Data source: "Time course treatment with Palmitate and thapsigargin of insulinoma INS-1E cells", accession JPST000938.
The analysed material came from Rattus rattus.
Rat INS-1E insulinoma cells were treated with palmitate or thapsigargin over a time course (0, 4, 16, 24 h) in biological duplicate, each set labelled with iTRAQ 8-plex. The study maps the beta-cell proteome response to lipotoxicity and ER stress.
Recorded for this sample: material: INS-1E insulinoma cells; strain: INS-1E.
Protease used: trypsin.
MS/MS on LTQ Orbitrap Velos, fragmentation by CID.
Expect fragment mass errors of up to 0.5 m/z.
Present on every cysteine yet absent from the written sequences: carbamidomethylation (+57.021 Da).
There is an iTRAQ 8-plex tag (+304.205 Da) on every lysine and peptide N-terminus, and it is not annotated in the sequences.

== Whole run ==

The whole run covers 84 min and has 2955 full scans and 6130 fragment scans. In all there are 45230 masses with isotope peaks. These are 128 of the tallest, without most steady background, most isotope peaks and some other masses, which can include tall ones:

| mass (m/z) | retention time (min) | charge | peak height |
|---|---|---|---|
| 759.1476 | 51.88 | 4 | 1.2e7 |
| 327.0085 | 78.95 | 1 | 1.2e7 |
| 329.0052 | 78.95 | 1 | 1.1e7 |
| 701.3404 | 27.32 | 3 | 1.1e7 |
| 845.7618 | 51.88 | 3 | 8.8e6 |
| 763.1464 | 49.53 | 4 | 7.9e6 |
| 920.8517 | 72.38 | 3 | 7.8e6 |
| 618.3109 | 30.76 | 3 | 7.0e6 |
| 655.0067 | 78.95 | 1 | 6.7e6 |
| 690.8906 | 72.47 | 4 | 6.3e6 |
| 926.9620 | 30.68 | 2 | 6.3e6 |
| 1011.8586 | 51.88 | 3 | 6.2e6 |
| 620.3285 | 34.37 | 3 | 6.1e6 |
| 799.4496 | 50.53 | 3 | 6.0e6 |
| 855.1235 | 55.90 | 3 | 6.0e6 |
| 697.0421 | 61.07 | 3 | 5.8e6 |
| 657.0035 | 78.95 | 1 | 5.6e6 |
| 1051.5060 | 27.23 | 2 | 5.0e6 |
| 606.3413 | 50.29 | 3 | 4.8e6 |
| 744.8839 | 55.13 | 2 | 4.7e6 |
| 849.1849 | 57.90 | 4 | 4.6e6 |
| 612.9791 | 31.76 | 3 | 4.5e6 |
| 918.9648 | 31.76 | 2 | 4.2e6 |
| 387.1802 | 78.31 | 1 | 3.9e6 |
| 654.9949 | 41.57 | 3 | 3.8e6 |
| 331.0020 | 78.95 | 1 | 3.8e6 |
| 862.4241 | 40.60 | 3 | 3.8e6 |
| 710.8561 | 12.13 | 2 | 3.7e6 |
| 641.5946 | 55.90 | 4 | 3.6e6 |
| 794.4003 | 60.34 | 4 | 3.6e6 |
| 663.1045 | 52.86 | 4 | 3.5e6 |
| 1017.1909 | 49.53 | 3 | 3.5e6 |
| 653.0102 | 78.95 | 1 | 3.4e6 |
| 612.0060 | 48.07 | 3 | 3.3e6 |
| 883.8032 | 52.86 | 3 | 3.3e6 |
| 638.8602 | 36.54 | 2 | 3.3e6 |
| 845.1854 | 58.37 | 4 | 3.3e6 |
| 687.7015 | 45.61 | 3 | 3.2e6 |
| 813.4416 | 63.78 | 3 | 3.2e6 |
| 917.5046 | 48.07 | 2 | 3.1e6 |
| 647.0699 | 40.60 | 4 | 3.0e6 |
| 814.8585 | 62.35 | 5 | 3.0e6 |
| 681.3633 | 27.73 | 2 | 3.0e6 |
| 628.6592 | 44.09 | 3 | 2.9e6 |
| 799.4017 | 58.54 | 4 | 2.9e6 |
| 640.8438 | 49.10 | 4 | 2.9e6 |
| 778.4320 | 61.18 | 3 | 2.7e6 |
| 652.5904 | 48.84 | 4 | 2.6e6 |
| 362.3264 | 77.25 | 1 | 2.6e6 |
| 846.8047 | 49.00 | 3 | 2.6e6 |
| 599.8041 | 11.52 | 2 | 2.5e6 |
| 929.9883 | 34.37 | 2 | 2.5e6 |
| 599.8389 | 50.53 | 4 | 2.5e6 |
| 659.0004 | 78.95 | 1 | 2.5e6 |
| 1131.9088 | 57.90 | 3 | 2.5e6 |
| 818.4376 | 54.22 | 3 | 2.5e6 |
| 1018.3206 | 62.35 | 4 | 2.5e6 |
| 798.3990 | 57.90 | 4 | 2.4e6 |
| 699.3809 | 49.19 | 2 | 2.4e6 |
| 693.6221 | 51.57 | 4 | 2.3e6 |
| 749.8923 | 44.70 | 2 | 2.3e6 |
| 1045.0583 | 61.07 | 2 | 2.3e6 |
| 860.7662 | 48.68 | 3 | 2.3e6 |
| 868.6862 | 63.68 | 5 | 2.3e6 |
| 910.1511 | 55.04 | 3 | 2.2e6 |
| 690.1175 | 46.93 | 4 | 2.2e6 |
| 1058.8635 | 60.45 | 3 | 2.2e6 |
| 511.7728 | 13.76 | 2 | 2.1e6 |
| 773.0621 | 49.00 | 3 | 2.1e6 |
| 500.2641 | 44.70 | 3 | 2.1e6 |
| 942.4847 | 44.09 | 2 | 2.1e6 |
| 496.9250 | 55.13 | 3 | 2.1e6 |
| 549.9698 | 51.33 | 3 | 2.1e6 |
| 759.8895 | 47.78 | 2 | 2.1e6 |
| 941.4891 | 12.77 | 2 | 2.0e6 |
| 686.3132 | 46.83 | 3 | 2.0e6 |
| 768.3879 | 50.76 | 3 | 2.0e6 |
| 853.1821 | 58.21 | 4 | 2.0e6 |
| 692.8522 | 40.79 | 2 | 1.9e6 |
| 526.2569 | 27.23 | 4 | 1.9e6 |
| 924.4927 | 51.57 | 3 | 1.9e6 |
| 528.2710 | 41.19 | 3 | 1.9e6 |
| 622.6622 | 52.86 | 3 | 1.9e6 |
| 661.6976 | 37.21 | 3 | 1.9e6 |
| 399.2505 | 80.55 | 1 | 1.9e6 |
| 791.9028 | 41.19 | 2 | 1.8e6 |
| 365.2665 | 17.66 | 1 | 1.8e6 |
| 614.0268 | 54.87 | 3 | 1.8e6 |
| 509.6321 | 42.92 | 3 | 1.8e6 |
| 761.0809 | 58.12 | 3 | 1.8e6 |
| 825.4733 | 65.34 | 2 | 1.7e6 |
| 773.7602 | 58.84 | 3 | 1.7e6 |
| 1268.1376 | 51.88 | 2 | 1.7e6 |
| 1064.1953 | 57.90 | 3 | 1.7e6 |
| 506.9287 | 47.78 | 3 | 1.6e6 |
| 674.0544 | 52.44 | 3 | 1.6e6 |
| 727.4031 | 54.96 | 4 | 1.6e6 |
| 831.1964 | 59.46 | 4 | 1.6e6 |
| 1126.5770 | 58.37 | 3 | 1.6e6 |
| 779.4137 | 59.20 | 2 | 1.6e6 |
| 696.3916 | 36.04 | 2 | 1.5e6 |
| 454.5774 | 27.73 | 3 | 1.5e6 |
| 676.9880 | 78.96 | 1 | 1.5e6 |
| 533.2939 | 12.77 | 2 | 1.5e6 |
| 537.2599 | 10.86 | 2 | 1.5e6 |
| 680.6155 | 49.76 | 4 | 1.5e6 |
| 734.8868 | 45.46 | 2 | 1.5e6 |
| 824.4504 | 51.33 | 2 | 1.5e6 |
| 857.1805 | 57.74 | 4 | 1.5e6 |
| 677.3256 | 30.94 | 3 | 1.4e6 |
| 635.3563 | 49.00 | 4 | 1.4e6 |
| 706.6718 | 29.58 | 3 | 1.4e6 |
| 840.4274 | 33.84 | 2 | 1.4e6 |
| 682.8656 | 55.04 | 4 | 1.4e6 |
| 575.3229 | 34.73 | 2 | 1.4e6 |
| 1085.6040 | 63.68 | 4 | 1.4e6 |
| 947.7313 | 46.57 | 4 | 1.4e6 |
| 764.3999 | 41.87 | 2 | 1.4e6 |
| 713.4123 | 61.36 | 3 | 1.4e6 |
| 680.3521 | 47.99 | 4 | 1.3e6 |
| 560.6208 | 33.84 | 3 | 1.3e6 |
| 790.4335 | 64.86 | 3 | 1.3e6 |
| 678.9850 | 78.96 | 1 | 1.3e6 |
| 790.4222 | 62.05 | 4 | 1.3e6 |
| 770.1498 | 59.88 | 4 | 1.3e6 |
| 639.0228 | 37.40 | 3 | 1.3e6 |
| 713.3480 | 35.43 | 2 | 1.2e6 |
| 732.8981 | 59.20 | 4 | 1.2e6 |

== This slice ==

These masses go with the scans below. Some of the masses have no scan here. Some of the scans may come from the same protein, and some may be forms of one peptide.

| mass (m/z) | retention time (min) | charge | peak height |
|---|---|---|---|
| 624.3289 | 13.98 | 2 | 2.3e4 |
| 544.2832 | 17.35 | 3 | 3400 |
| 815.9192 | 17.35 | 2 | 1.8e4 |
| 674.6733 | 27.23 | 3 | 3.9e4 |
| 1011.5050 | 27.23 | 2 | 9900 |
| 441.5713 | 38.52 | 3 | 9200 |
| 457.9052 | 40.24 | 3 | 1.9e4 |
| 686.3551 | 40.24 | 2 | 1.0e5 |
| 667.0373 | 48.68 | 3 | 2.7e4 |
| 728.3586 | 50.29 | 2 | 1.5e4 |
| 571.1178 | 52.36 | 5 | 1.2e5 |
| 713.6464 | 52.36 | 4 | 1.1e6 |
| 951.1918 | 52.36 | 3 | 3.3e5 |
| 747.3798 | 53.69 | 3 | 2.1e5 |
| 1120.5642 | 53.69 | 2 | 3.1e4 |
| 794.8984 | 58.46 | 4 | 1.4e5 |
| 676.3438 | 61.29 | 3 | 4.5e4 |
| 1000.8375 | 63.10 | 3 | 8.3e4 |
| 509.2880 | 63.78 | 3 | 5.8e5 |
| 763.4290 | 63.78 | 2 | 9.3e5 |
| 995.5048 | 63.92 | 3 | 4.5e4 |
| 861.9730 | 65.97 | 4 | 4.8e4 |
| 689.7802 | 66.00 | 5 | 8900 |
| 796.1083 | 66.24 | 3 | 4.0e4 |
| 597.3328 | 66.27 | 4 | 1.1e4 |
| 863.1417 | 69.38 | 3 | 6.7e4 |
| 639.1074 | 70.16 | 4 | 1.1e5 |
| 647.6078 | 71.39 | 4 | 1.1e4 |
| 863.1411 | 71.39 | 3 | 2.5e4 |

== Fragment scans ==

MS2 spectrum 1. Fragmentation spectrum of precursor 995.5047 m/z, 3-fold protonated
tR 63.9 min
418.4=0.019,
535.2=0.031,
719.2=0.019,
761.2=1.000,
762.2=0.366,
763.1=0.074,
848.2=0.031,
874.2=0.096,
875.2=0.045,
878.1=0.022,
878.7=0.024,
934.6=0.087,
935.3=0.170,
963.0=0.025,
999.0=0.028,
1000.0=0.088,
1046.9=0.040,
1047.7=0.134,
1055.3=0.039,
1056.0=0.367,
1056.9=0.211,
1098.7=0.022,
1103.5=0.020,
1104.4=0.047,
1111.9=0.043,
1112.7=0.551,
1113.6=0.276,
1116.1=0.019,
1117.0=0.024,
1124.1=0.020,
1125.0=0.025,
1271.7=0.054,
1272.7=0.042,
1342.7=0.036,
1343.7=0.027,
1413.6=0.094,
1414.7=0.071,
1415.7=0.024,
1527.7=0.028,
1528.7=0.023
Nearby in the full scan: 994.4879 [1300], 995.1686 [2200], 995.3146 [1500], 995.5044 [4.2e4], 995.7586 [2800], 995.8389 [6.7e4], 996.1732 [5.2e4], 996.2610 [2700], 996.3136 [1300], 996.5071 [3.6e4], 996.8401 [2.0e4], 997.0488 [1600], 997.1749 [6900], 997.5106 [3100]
Putative peptide: LTSLEEFM(ox)AANNNLELIPESLCR (confidence 0.99)
Source protein: Protein flightless-1 homolog (Flii, Q5RKI5, Rattus norvegicus)
Peak labels:
y4 535.2
y6 761.2
y7 874.2
b4 719.2
b8 1271.7
b9 1342.7
b10 1413.6
b11 1527.7
b14++ 935.3
b15++ 1000.0
b16++ 1056.0
b17++ 1112.7
b16-H2O++ 1046.9
b16-NH3++ 1047.7
b17-H2O++ 1103.5
y6 M+1 762.2
y7 M+1 875.2
b8 M+1 1272.7
b10 M+1 1414.7
b11 M+1 1528.7

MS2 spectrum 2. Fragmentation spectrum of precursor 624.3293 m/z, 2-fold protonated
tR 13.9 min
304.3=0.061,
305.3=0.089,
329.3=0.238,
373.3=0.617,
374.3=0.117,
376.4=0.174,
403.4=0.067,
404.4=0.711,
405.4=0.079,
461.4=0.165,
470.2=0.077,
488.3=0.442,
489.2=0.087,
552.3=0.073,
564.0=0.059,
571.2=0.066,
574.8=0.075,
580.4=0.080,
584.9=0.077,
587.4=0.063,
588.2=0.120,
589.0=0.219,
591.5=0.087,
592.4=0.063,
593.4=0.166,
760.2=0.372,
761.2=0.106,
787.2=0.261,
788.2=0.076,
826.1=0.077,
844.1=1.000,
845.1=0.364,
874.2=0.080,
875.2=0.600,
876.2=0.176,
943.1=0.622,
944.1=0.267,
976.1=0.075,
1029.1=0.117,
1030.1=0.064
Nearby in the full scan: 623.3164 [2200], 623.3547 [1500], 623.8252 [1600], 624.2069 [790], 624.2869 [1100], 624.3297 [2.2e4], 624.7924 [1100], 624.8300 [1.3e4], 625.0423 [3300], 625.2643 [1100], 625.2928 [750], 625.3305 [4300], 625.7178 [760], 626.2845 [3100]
Putative peptide: VGPSDDTPR (confidence 0.99)
Source protein: Phosphoinositide 3-kinase regulatory subunit 4 (Pik3r4, P0C0R5, Rattus norvegicus)
Peak labels:
y3 373.3
y4 488.3
y7 787.2
y8 844.1
b1 404.4
b2 461.4
b5 760.2
b6 875.2
y4-H2O 470.2
a1 376.4
y3 M+1 374.3
b1 M+1 405.4
y4 M+1 489.2
b5 M+1 761.2
y7 M+1 788.2
y8 M+1 845.1
b6 M+1 876.2

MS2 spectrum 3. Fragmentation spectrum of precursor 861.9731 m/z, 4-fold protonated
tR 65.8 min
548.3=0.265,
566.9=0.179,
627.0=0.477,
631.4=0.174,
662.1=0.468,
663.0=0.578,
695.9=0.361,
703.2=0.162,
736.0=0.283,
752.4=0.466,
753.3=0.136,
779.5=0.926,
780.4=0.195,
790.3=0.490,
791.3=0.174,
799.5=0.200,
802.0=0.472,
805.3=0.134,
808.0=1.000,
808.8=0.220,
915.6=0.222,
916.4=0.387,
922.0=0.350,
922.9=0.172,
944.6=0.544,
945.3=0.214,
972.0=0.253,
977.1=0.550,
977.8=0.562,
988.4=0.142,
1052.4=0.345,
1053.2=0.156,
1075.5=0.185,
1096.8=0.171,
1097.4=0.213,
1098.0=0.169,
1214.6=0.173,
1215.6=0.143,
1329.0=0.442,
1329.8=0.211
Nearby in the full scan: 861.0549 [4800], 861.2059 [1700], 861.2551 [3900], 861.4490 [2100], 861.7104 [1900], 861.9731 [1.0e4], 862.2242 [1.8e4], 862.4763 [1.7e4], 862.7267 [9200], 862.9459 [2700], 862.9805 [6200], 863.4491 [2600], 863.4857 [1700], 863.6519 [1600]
Putative peptide: AAGTTVVEVEEIVDIGSFAPEDIHIPK (confidence 0.90)
Source protein: Succinyl-CoA:3-ketoacid coenzyme A transferase 1, mitochondrial (Oxct1, B2GV06, Rattus norvegicus)
Peak labels:
y2 548.3
y8++ 627.0
y10++ 736.0
y11++ 779.5
y12++ 808.0
y14++ 922.0
y15++ 972.0
b9++ 566.9
b10++ 631.4
b13++ 802.0
b15++ 916.4
b16++ 944.6
b17++ 988.4
b19++ 1097.4

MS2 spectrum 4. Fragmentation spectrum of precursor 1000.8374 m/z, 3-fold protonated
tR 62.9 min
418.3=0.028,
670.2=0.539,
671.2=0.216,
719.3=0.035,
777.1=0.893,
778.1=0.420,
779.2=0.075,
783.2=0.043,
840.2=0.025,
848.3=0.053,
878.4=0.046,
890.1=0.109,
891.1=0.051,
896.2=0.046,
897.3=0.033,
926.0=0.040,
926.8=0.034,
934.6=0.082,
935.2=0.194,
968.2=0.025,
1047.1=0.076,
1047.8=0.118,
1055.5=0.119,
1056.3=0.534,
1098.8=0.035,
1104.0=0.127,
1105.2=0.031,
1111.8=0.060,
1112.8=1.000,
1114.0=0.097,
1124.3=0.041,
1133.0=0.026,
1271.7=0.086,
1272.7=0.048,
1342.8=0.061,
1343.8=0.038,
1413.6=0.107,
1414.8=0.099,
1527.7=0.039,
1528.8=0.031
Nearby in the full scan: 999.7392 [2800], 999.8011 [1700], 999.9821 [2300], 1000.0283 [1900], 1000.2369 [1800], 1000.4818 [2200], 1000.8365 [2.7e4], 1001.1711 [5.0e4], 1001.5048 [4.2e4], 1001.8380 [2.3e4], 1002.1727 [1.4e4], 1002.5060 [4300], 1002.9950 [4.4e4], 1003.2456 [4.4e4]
Against scan 1, the neutral mass is about 16.00 Da heavier. The peaks in common include that scan's b4, b8, b11, b14++, b16++ and b17++. Shifted by that mass: scan 1's y6 to 777.1, y7 to 890.1.
Putative peptide: LTSLEEFM(ox)AANNNLELIP(ox)ESLCR (confidence 0.70); alternatively anything else (confidence 0.30)
Source protein: Protein flightless-1 homolog (Flii, Q5RKI5, Rattus norvegicus), if the peptide is right
Peak labels:
y6 777.1
y7 890.1
b1 418.3
b4 719.3
b5 848.3
b7 1124.3
b8 1271.7
b11 1527.7
b13++ 878.4
b14++ 935.2
b16++ 1056.3
b17++ 1112.8
b14-H2O++ 926.0
b16-H2O++ 1047.1
b17-H2O++ or b17-NH3++ 1104.0
b10 or b22++ 1413.6
y6 M+1 778.1
y7 M+1 891.1
b8 M+1 1272.7
b11 M+1 1528.8

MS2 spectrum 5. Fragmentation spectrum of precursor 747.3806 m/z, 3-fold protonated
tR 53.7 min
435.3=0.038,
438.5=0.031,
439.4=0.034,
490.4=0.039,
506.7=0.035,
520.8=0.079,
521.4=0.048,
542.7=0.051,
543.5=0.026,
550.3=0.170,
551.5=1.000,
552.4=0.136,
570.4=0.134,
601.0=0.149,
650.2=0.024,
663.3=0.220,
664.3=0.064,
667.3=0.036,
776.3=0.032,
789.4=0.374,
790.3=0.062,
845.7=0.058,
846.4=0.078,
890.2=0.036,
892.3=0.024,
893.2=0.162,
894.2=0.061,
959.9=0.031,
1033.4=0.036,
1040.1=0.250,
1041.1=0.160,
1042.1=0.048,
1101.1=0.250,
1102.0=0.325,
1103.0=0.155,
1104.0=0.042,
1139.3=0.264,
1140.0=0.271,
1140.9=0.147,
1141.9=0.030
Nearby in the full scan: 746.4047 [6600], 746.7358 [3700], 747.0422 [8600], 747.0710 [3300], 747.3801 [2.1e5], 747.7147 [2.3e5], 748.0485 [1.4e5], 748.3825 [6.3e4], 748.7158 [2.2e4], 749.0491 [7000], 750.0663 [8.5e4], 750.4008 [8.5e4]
Putative peptide: NASGDSGFVPNNILDIM(ox)R (confidence 0.99)
Source protein: Epidermal growth factor receptor kinase substrate 8 (Eps8, F1M3L7, Rattus norvegicus)
Peak labels:
y4 550.3
y5 663.3
y6 776.3
y7 890.2
y9++ 551.5
y10++ 601.0
b7 893.2
b8 1040.1
b9 1139.3
b9++ 570.4
b13++ 789.4
b16++ 959.9
b17++ 1033.4
y5 M+1 664.3
b7 M+1 894.2
b8 M+1 1041.1

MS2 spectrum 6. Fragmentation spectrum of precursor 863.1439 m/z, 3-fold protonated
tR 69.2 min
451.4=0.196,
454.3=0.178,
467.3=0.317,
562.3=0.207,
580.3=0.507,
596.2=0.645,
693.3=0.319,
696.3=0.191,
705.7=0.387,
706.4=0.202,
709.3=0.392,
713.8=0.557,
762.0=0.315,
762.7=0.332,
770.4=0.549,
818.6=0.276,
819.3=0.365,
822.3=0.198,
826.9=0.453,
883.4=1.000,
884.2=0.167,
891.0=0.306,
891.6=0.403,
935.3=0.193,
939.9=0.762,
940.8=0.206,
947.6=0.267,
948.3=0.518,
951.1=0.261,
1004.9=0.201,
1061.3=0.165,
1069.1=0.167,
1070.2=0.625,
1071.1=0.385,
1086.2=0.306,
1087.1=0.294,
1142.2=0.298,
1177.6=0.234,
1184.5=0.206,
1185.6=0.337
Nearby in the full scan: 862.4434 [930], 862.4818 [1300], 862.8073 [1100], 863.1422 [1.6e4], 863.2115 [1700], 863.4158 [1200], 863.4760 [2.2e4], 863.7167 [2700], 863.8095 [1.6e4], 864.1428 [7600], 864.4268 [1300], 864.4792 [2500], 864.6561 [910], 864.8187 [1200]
Putative peptide: unidentified

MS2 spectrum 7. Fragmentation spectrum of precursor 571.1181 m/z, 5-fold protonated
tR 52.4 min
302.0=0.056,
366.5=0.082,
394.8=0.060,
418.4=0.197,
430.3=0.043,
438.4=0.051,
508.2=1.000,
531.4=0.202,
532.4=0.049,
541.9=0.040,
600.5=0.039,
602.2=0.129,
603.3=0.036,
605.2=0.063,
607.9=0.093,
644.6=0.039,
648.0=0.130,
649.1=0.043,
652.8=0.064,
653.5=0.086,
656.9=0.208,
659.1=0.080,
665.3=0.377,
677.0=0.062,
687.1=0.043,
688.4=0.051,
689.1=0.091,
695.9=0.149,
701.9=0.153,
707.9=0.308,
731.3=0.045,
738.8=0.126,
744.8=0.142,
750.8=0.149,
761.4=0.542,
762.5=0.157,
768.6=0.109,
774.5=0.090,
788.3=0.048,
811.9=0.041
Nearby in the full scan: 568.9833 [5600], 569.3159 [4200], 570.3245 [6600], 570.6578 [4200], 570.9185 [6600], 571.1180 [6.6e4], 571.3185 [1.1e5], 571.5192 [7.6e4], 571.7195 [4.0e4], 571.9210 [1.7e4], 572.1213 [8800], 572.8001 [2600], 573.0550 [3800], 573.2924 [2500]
Putative peptide: IIAEGAN(deam)GPTTPEADKIFLER (confidence 0.85); alternatively anything else (confidence 0.15)
Source protein: Glutamate dehydrogenase 1, mitochondrial (Glud1, P10860, Rattus norvegicus)
Peak labels:
y10++ 761.4
y10+++ 508.2
y11++ 811.9
y13+++ 607.9
y15+++ 665.3
y17+++ 707.9
y18+++ 750.8
y19+++ 774.5
b2 531.4
b3 602.2
b4 731.3
b5 788.3
b11-H2O++ 656.9
b2 M+1 532.4
b3 M+1 603.3

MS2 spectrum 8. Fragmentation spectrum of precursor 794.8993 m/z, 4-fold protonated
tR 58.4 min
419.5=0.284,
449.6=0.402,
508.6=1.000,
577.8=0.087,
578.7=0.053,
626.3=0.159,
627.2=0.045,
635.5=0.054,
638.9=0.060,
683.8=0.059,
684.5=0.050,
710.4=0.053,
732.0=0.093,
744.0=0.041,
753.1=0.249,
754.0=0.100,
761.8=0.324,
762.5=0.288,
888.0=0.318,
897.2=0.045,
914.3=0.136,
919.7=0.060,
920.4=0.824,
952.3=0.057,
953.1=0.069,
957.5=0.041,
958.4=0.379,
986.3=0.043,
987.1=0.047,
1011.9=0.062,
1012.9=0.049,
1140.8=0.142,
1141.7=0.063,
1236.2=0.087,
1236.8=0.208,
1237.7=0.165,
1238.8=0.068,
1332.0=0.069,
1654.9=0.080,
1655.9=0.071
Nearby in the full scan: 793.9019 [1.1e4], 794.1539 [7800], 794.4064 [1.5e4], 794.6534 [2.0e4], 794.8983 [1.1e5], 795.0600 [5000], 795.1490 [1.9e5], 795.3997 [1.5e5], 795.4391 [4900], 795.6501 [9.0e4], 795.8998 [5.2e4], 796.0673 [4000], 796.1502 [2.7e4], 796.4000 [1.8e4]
Putative peptide: NPPGFAFVEFEDPRDAADAVRELD(-h2o)GR (confidence 0.25); alternatively NPPGFAFVEFEDPRDAADAVRE(-h2o)LDGR (confidence 0.10); alternatively anything else (confidence 0.65)
Source protein: Serine/arginine-rich splicing factor 3 (Srsf3, Q0ZFS8, Rattus norvegicus), if the peptide is right
Peak labels under the best match:
y8++ 449.6
y11++ 577.8
y12++ 635.5
y14++ 761.8
y14+++ 508.6
y17++ 957.5
y17+++ 638.9
y24+++ 888.0
y25+++ 920.4
b1 419.5
b12 1654.9
b18++ 1140.8
y6-NH3 710.4
y14-H2O++ 753.1
y25-H2O+++ 914.3
b12 M+1 1655.9

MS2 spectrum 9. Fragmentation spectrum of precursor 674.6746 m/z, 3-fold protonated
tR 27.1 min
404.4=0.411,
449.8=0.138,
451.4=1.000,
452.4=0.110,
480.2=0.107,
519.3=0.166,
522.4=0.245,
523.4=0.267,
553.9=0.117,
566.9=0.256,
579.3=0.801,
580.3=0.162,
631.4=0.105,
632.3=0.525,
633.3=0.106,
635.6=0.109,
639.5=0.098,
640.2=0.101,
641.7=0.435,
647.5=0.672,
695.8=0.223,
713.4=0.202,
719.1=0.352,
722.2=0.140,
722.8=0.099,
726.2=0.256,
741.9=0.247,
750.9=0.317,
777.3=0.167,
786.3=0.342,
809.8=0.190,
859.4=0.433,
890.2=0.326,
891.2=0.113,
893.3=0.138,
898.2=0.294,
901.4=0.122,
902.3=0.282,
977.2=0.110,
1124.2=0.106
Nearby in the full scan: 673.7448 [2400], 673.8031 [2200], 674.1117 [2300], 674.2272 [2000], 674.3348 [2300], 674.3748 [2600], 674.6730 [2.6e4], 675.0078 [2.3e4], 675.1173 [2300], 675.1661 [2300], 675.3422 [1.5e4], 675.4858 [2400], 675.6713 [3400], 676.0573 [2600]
Putative peptide: VDISGNSM(ox)GDM(ox)GAK (confidence 0.99)
Source protein: Capping protein regulator and myosin 1 linker 1 (Carmil1, A0A8I6A2B1, Rattus norvegicus)
Peak labels:
y1 451.4
y2 522.4
y3 579.3
y4 726.2
y6 898.2
y6++ 449.8
y7++ 523.4
y8++ 566.9
y11++ 695.8
y13++ 809.8
b1 404.4
b2 519.3
b3 632.3
b4 719.1
b6 890.2
b11++ 722.2
b12++ 750.9
b13++ 786.3
b7-H2O++ 480.2
b8-H2O++ 553.9
b11-H2O++ 713.4
b12-H2O++ 741.9
b13-H2O++ 777.3
y1 M+1 452.4
y3 M+1 580.3
b3 M+1 633.3
b6 M+1 891.2

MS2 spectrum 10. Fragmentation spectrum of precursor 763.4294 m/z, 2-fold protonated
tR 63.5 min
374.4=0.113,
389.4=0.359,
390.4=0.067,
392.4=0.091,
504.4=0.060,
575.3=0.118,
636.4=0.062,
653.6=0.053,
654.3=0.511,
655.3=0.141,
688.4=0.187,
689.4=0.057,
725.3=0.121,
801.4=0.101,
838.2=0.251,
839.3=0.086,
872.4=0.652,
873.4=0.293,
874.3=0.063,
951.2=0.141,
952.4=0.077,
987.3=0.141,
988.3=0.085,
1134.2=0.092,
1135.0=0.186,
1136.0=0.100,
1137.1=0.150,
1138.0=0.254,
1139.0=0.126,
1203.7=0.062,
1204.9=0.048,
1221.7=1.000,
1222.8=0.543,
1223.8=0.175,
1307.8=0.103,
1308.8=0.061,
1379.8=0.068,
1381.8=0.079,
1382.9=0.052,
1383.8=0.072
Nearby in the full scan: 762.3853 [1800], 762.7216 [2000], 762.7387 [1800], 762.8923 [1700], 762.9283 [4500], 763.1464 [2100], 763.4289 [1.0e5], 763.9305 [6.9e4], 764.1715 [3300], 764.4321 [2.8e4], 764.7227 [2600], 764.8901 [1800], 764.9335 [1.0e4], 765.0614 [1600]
Putative peptide: SFDALLADLTR (confidence 0.99)
Source protein: Neuronal migration protein doublecortin (Dcx, Q9ESI7, Rattus norvegicus)
Peak labels:
y3 389.4
y4 504.4
y5 575.3
y6 688.4
y7 801.4
y8 872.4
y9 987.3
b3 654.3
b4 725.3
b5 838.2
b6 951.2
b3-H2O 636.4
b1 or y7-H2O++ 392.4
y3 M+1 390.4
b3 M+1 655.3
y6 M+1 689.4
b5 M+1 839.3
y8 M+1 873.4
b6 M+1 952.4
y9 M+1 988.3

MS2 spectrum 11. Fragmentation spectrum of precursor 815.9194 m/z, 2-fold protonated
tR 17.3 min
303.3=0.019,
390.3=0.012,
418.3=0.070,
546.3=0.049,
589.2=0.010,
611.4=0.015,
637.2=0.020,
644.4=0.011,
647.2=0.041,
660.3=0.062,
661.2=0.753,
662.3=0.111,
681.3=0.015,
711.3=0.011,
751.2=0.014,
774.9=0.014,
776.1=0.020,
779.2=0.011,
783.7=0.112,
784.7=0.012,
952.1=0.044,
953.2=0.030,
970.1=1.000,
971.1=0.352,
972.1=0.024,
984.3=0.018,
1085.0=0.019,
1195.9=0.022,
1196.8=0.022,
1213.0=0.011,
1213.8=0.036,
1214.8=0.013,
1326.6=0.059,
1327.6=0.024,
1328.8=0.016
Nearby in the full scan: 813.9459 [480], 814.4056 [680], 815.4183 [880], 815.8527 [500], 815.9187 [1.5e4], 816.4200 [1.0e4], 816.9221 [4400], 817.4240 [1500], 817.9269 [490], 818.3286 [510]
Putative peptide: IQDPPESQEQR (confidence 0.99)
Source protein: Gem-associated protein 7 (rCG_54304, A6J8P8, Rattus norvegicus)
Peak labels:
y5 647.2
y6 776.1
y8 970.1
b1 418.3
b2 546.3
b3 661.2
b3 M+1 662.3
y8 M+1 971.1

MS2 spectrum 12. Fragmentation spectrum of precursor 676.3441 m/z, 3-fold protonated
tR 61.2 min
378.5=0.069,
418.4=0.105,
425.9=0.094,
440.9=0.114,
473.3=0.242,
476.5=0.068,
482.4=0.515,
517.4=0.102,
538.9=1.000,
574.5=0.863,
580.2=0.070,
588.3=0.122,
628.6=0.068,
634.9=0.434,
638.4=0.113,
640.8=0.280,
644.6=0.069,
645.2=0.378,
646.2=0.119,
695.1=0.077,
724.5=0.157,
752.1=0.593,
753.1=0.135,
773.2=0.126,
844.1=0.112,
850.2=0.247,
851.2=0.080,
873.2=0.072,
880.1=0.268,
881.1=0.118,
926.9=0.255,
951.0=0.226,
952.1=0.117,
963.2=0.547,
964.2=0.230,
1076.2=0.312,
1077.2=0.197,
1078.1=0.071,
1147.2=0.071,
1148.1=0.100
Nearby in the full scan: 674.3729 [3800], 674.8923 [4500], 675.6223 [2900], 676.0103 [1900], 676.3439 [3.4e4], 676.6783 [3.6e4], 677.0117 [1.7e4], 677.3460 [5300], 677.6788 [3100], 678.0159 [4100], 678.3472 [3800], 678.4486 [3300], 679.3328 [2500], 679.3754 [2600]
Putative peptide: none found

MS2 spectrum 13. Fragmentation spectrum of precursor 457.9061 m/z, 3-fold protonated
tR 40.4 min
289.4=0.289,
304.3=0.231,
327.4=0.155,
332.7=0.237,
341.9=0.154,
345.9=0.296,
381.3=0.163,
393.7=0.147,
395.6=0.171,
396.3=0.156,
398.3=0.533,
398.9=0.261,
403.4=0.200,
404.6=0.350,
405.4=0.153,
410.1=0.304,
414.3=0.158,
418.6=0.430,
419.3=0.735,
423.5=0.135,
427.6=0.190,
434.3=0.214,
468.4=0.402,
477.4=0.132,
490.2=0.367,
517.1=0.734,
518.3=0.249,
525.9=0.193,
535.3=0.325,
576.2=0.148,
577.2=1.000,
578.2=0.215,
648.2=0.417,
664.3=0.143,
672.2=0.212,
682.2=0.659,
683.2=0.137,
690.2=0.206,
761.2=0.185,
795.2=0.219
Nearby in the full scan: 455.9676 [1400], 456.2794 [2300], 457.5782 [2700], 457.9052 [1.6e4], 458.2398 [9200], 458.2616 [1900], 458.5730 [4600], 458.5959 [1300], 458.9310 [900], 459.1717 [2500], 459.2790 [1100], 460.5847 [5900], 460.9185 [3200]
Putative peptide: ETFLSADER (confidence 0.99)
Source protein: Phosphoinositide 3-kinase regulatory subunit 4 (Pik3r4, P0C0R5, Rattus norvegicus)
Peak labels:
y2 304.3
y4 490.2
y5 577.2
y5++ 289.4
y6 690.2
y6++ 345.9
b1 434.3
b2 535.3
b3 682.2
b4++ 398.3
b6++ 477.4
b3-H2O 664.3
b6-H2O++ 468.4
b7-H2O++ 525.9
y7++ or y3 419.3
y5 M+1 578.2
b3 M+1 683.2

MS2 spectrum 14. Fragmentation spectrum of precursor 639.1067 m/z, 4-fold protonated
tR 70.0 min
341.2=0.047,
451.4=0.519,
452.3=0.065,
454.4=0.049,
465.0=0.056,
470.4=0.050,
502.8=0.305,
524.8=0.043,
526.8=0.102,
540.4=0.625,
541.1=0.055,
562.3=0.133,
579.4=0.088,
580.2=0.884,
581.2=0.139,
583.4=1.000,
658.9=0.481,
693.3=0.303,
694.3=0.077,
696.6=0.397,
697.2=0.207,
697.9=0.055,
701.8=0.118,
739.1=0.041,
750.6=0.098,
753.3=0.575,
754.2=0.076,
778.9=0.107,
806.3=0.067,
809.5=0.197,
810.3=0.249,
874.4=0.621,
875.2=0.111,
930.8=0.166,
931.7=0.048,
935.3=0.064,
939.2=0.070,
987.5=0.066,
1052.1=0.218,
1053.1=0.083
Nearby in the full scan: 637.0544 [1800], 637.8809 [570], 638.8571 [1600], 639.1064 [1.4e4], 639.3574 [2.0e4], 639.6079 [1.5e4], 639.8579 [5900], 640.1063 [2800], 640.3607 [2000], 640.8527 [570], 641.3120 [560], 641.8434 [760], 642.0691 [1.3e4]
Putative peptide: AFM(ox)TAD(-h2o)LPNELIELLEK (confidence 0.75); alternatively AFM(ox)T(-h2o)ADLPNELIELLEK (confidence 0.10); alternatively anything else (confidence 0.15)
Source protein: Clathrin heavy chain 1 (Cltc, P11442, Rattus norvegicus)
Peak labels under the best match:
y1 451.4
y2 580.2
y3 693.3
y4 806.3
y5 935.3
y6++ 524.8
b6 939.2
b7++ 526.8
b10++ 696.6
b11++ 753.3
b12++ 810.3
b13++ 874.4
b14++ 930.8
b15++ 987.5
b16++ 1052.1
y2-H2O 562.3
y1 M+1 452.3
y2 M+1 581.2
y3 M+1 694.3

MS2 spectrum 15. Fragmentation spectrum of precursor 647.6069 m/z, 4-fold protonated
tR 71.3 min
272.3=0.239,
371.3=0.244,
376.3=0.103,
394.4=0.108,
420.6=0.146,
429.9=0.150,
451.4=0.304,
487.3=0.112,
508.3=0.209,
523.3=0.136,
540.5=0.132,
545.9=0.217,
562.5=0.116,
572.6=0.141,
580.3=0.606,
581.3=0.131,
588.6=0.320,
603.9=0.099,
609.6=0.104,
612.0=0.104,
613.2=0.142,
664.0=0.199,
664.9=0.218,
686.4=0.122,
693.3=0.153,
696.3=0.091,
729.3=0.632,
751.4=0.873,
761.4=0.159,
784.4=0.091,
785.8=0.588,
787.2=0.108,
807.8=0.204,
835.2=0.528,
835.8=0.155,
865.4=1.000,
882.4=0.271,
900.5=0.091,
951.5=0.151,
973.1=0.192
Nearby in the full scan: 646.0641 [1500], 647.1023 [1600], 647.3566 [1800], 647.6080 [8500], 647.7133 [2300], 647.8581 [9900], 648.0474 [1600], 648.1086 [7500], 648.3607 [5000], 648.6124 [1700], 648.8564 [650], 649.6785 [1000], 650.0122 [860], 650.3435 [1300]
Putative peptide: AFM(diox)TADLPNELIELLEK (confidence 0.85); alternatively anything else (confidence 0.15)
Source protein: Clathrin heavy chain 1 (Cltc, P11442, Rattus norvegicus)
Peak labels:
y1 451.4
y2 580.3
y3 693.3
y10++ 751.4
y11++ 807.8
y12++ 865.4
y14++ 951.5
b1 376.3
b2 523.3
b3 686.4
b4 787.2
b11-H2O++ 761.4
b13-H2O++ 882.4
y2 M+1 581.3

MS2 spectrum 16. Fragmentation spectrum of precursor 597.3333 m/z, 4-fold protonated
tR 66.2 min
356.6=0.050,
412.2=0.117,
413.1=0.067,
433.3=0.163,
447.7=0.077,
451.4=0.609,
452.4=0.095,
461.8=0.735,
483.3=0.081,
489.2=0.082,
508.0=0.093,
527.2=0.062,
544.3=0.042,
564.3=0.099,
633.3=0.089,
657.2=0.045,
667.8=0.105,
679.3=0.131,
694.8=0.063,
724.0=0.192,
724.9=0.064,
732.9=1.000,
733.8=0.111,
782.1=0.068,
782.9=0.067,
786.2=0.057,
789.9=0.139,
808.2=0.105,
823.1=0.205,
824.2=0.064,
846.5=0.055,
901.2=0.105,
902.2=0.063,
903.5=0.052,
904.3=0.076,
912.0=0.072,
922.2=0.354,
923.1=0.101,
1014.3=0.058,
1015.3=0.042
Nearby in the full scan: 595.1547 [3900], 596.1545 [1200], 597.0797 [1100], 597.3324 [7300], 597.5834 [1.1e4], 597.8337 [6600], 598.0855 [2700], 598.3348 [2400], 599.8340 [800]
Putative peptide: QM(ox)DQVPFVSLIEDLK (confidence 0.99)
Source protein: Kinectin 1 (Ktn1, A0A8I6A4W2, Rattus norvegicus)
Peak labels:
y1 451.4
y2 564.3
y3 679.3
y4 808.2
y10++ 732.9
y12++ 846.5
b4 823.1
b4++ 412.2
b5 922.2
b8++ 633.3
b11++ 789.9
b13++ 912.0
b9-H2O++ 667.8
b1 or y1-H2O 433.3
y1 M+1 452.4
b4 M+1 824.2
b5 M+1 923.1

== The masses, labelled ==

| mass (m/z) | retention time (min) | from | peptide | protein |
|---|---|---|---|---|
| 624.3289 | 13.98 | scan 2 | VGPSDDTPR | Pik3r4 |
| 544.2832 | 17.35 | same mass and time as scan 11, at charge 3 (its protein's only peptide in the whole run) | IQDPPESQEQR | Gem-associated protein 7 (A6J8P8) (rests on one peptide) |
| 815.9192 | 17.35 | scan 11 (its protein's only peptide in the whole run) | IQDPPESQEQR | Gem-associated protein 7 (A6J8P8) (rests on one peptide) |
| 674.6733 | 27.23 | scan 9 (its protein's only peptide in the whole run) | VDISGNSM(ox)GDM(ox)GAK | Carmil1 (rests on one peptide) |
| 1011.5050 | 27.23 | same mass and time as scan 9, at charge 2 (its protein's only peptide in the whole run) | VDISGNSM(ox)GDM(ox)GAK | Carmil1 (rests on one peptide) |
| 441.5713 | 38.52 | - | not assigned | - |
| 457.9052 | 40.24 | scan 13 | ETFLSADER | Pik3r4 |
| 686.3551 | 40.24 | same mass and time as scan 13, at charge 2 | ETFLSADER | Pik3r4 |
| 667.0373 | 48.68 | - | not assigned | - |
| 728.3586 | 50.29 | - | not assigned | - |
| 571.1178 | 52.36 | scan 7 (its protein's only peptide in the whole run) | IIAEGAN(deam)GPTTPEADKIFLER | Glud1 (rests on one peptide) |
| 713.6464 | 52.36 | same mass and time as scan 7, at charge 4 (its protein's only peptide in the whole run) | IIAEGAN(deam)GPTTPEADKIFLER | Glud1 (rests on one peptide) |
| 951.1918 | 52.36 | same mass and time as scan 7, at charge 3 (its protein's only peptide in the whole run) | IIAEGAN(deam)GPTTPEADKIFLER | Glud1 (rests on one peptide) |
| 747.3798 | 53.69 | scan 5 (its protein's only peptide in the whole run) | NASGDSGFVPNNILDIM(ox)R | Eps8 (rests on one peptide) |
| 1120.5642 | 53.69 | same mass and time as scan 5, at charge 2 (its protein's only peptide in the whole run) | NASGDSGFVPNNILDIM(ox)R | Eps8 (rests on one peptide) |
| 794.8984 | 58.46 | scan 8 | NPPGFAFVEFEDPRDAADAVRELD(-h2o)GR (only a guess) | Srsf3, if the peptide is right |
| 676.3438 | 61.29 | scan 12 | not assigned | - |
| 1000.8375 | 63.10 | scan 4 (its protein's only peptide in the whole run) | LTSLEEFM(ox)AANNNLELIP(ox)ESLCR (uncertain) | Flii, if the peptide is right (rests on one peptide) |
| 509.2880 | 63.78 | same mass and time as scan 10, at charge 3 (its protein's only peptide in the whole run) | SFDALLADLTR | Dcx (rests on one peptide) |
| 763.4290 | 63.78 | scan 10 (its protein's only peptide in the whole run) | SFDALLADLTR | Dcx (rests on one peptide) |
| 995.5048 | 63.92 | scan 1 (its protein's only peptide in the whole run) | LTSLEEFM(ox)AANNNLELIPESLCR | Flii (rests on one peptide) |
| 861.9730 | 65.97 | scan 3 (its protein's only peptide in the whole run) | AAGTTVVEVEEIVDIGSFAPEDIHIPK | Oxct1 (rests on one peptide) |
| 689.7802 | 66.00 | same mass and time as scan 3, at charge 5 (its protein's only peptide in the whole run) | AAGTTVVEVEEIVDIGSFAPEDIHIPK | Oxct1 (rests on one peptide) |
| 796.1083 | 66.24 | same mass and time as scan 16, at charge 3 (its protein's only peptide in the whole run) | QM(ox)DQVPFVSLIEDLK | Ktn1 (rests on one peptide) |
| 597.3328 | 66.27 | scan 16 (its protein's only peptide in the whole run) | QM(ox)DQVPFVSLIEDLK | Ktn1 (rests on one peptide) |
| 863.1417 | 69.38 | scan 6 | not assigned | - |
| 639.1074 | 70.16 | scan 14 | AFM(ox)TAD(-h2o)LPNELIELLEK (site uncertain) | Cltc |
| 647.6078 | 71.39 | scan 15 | AFM(diox)TADLPNELIELLEK | Cltc |
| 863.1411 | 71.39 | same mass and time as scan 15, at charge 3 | AFM(diox)TADLPNELIELLEK | Cltc |

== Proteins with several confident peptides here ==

- Scans 2 and 13: 2 peptides of Phosphoinositide 3-kinase regulatory subunit 4 (Pik3r4, P0C0R5, Rattus norvegicus). These scans cover residues 334-342 and 1310-1318 of its 1358 residues.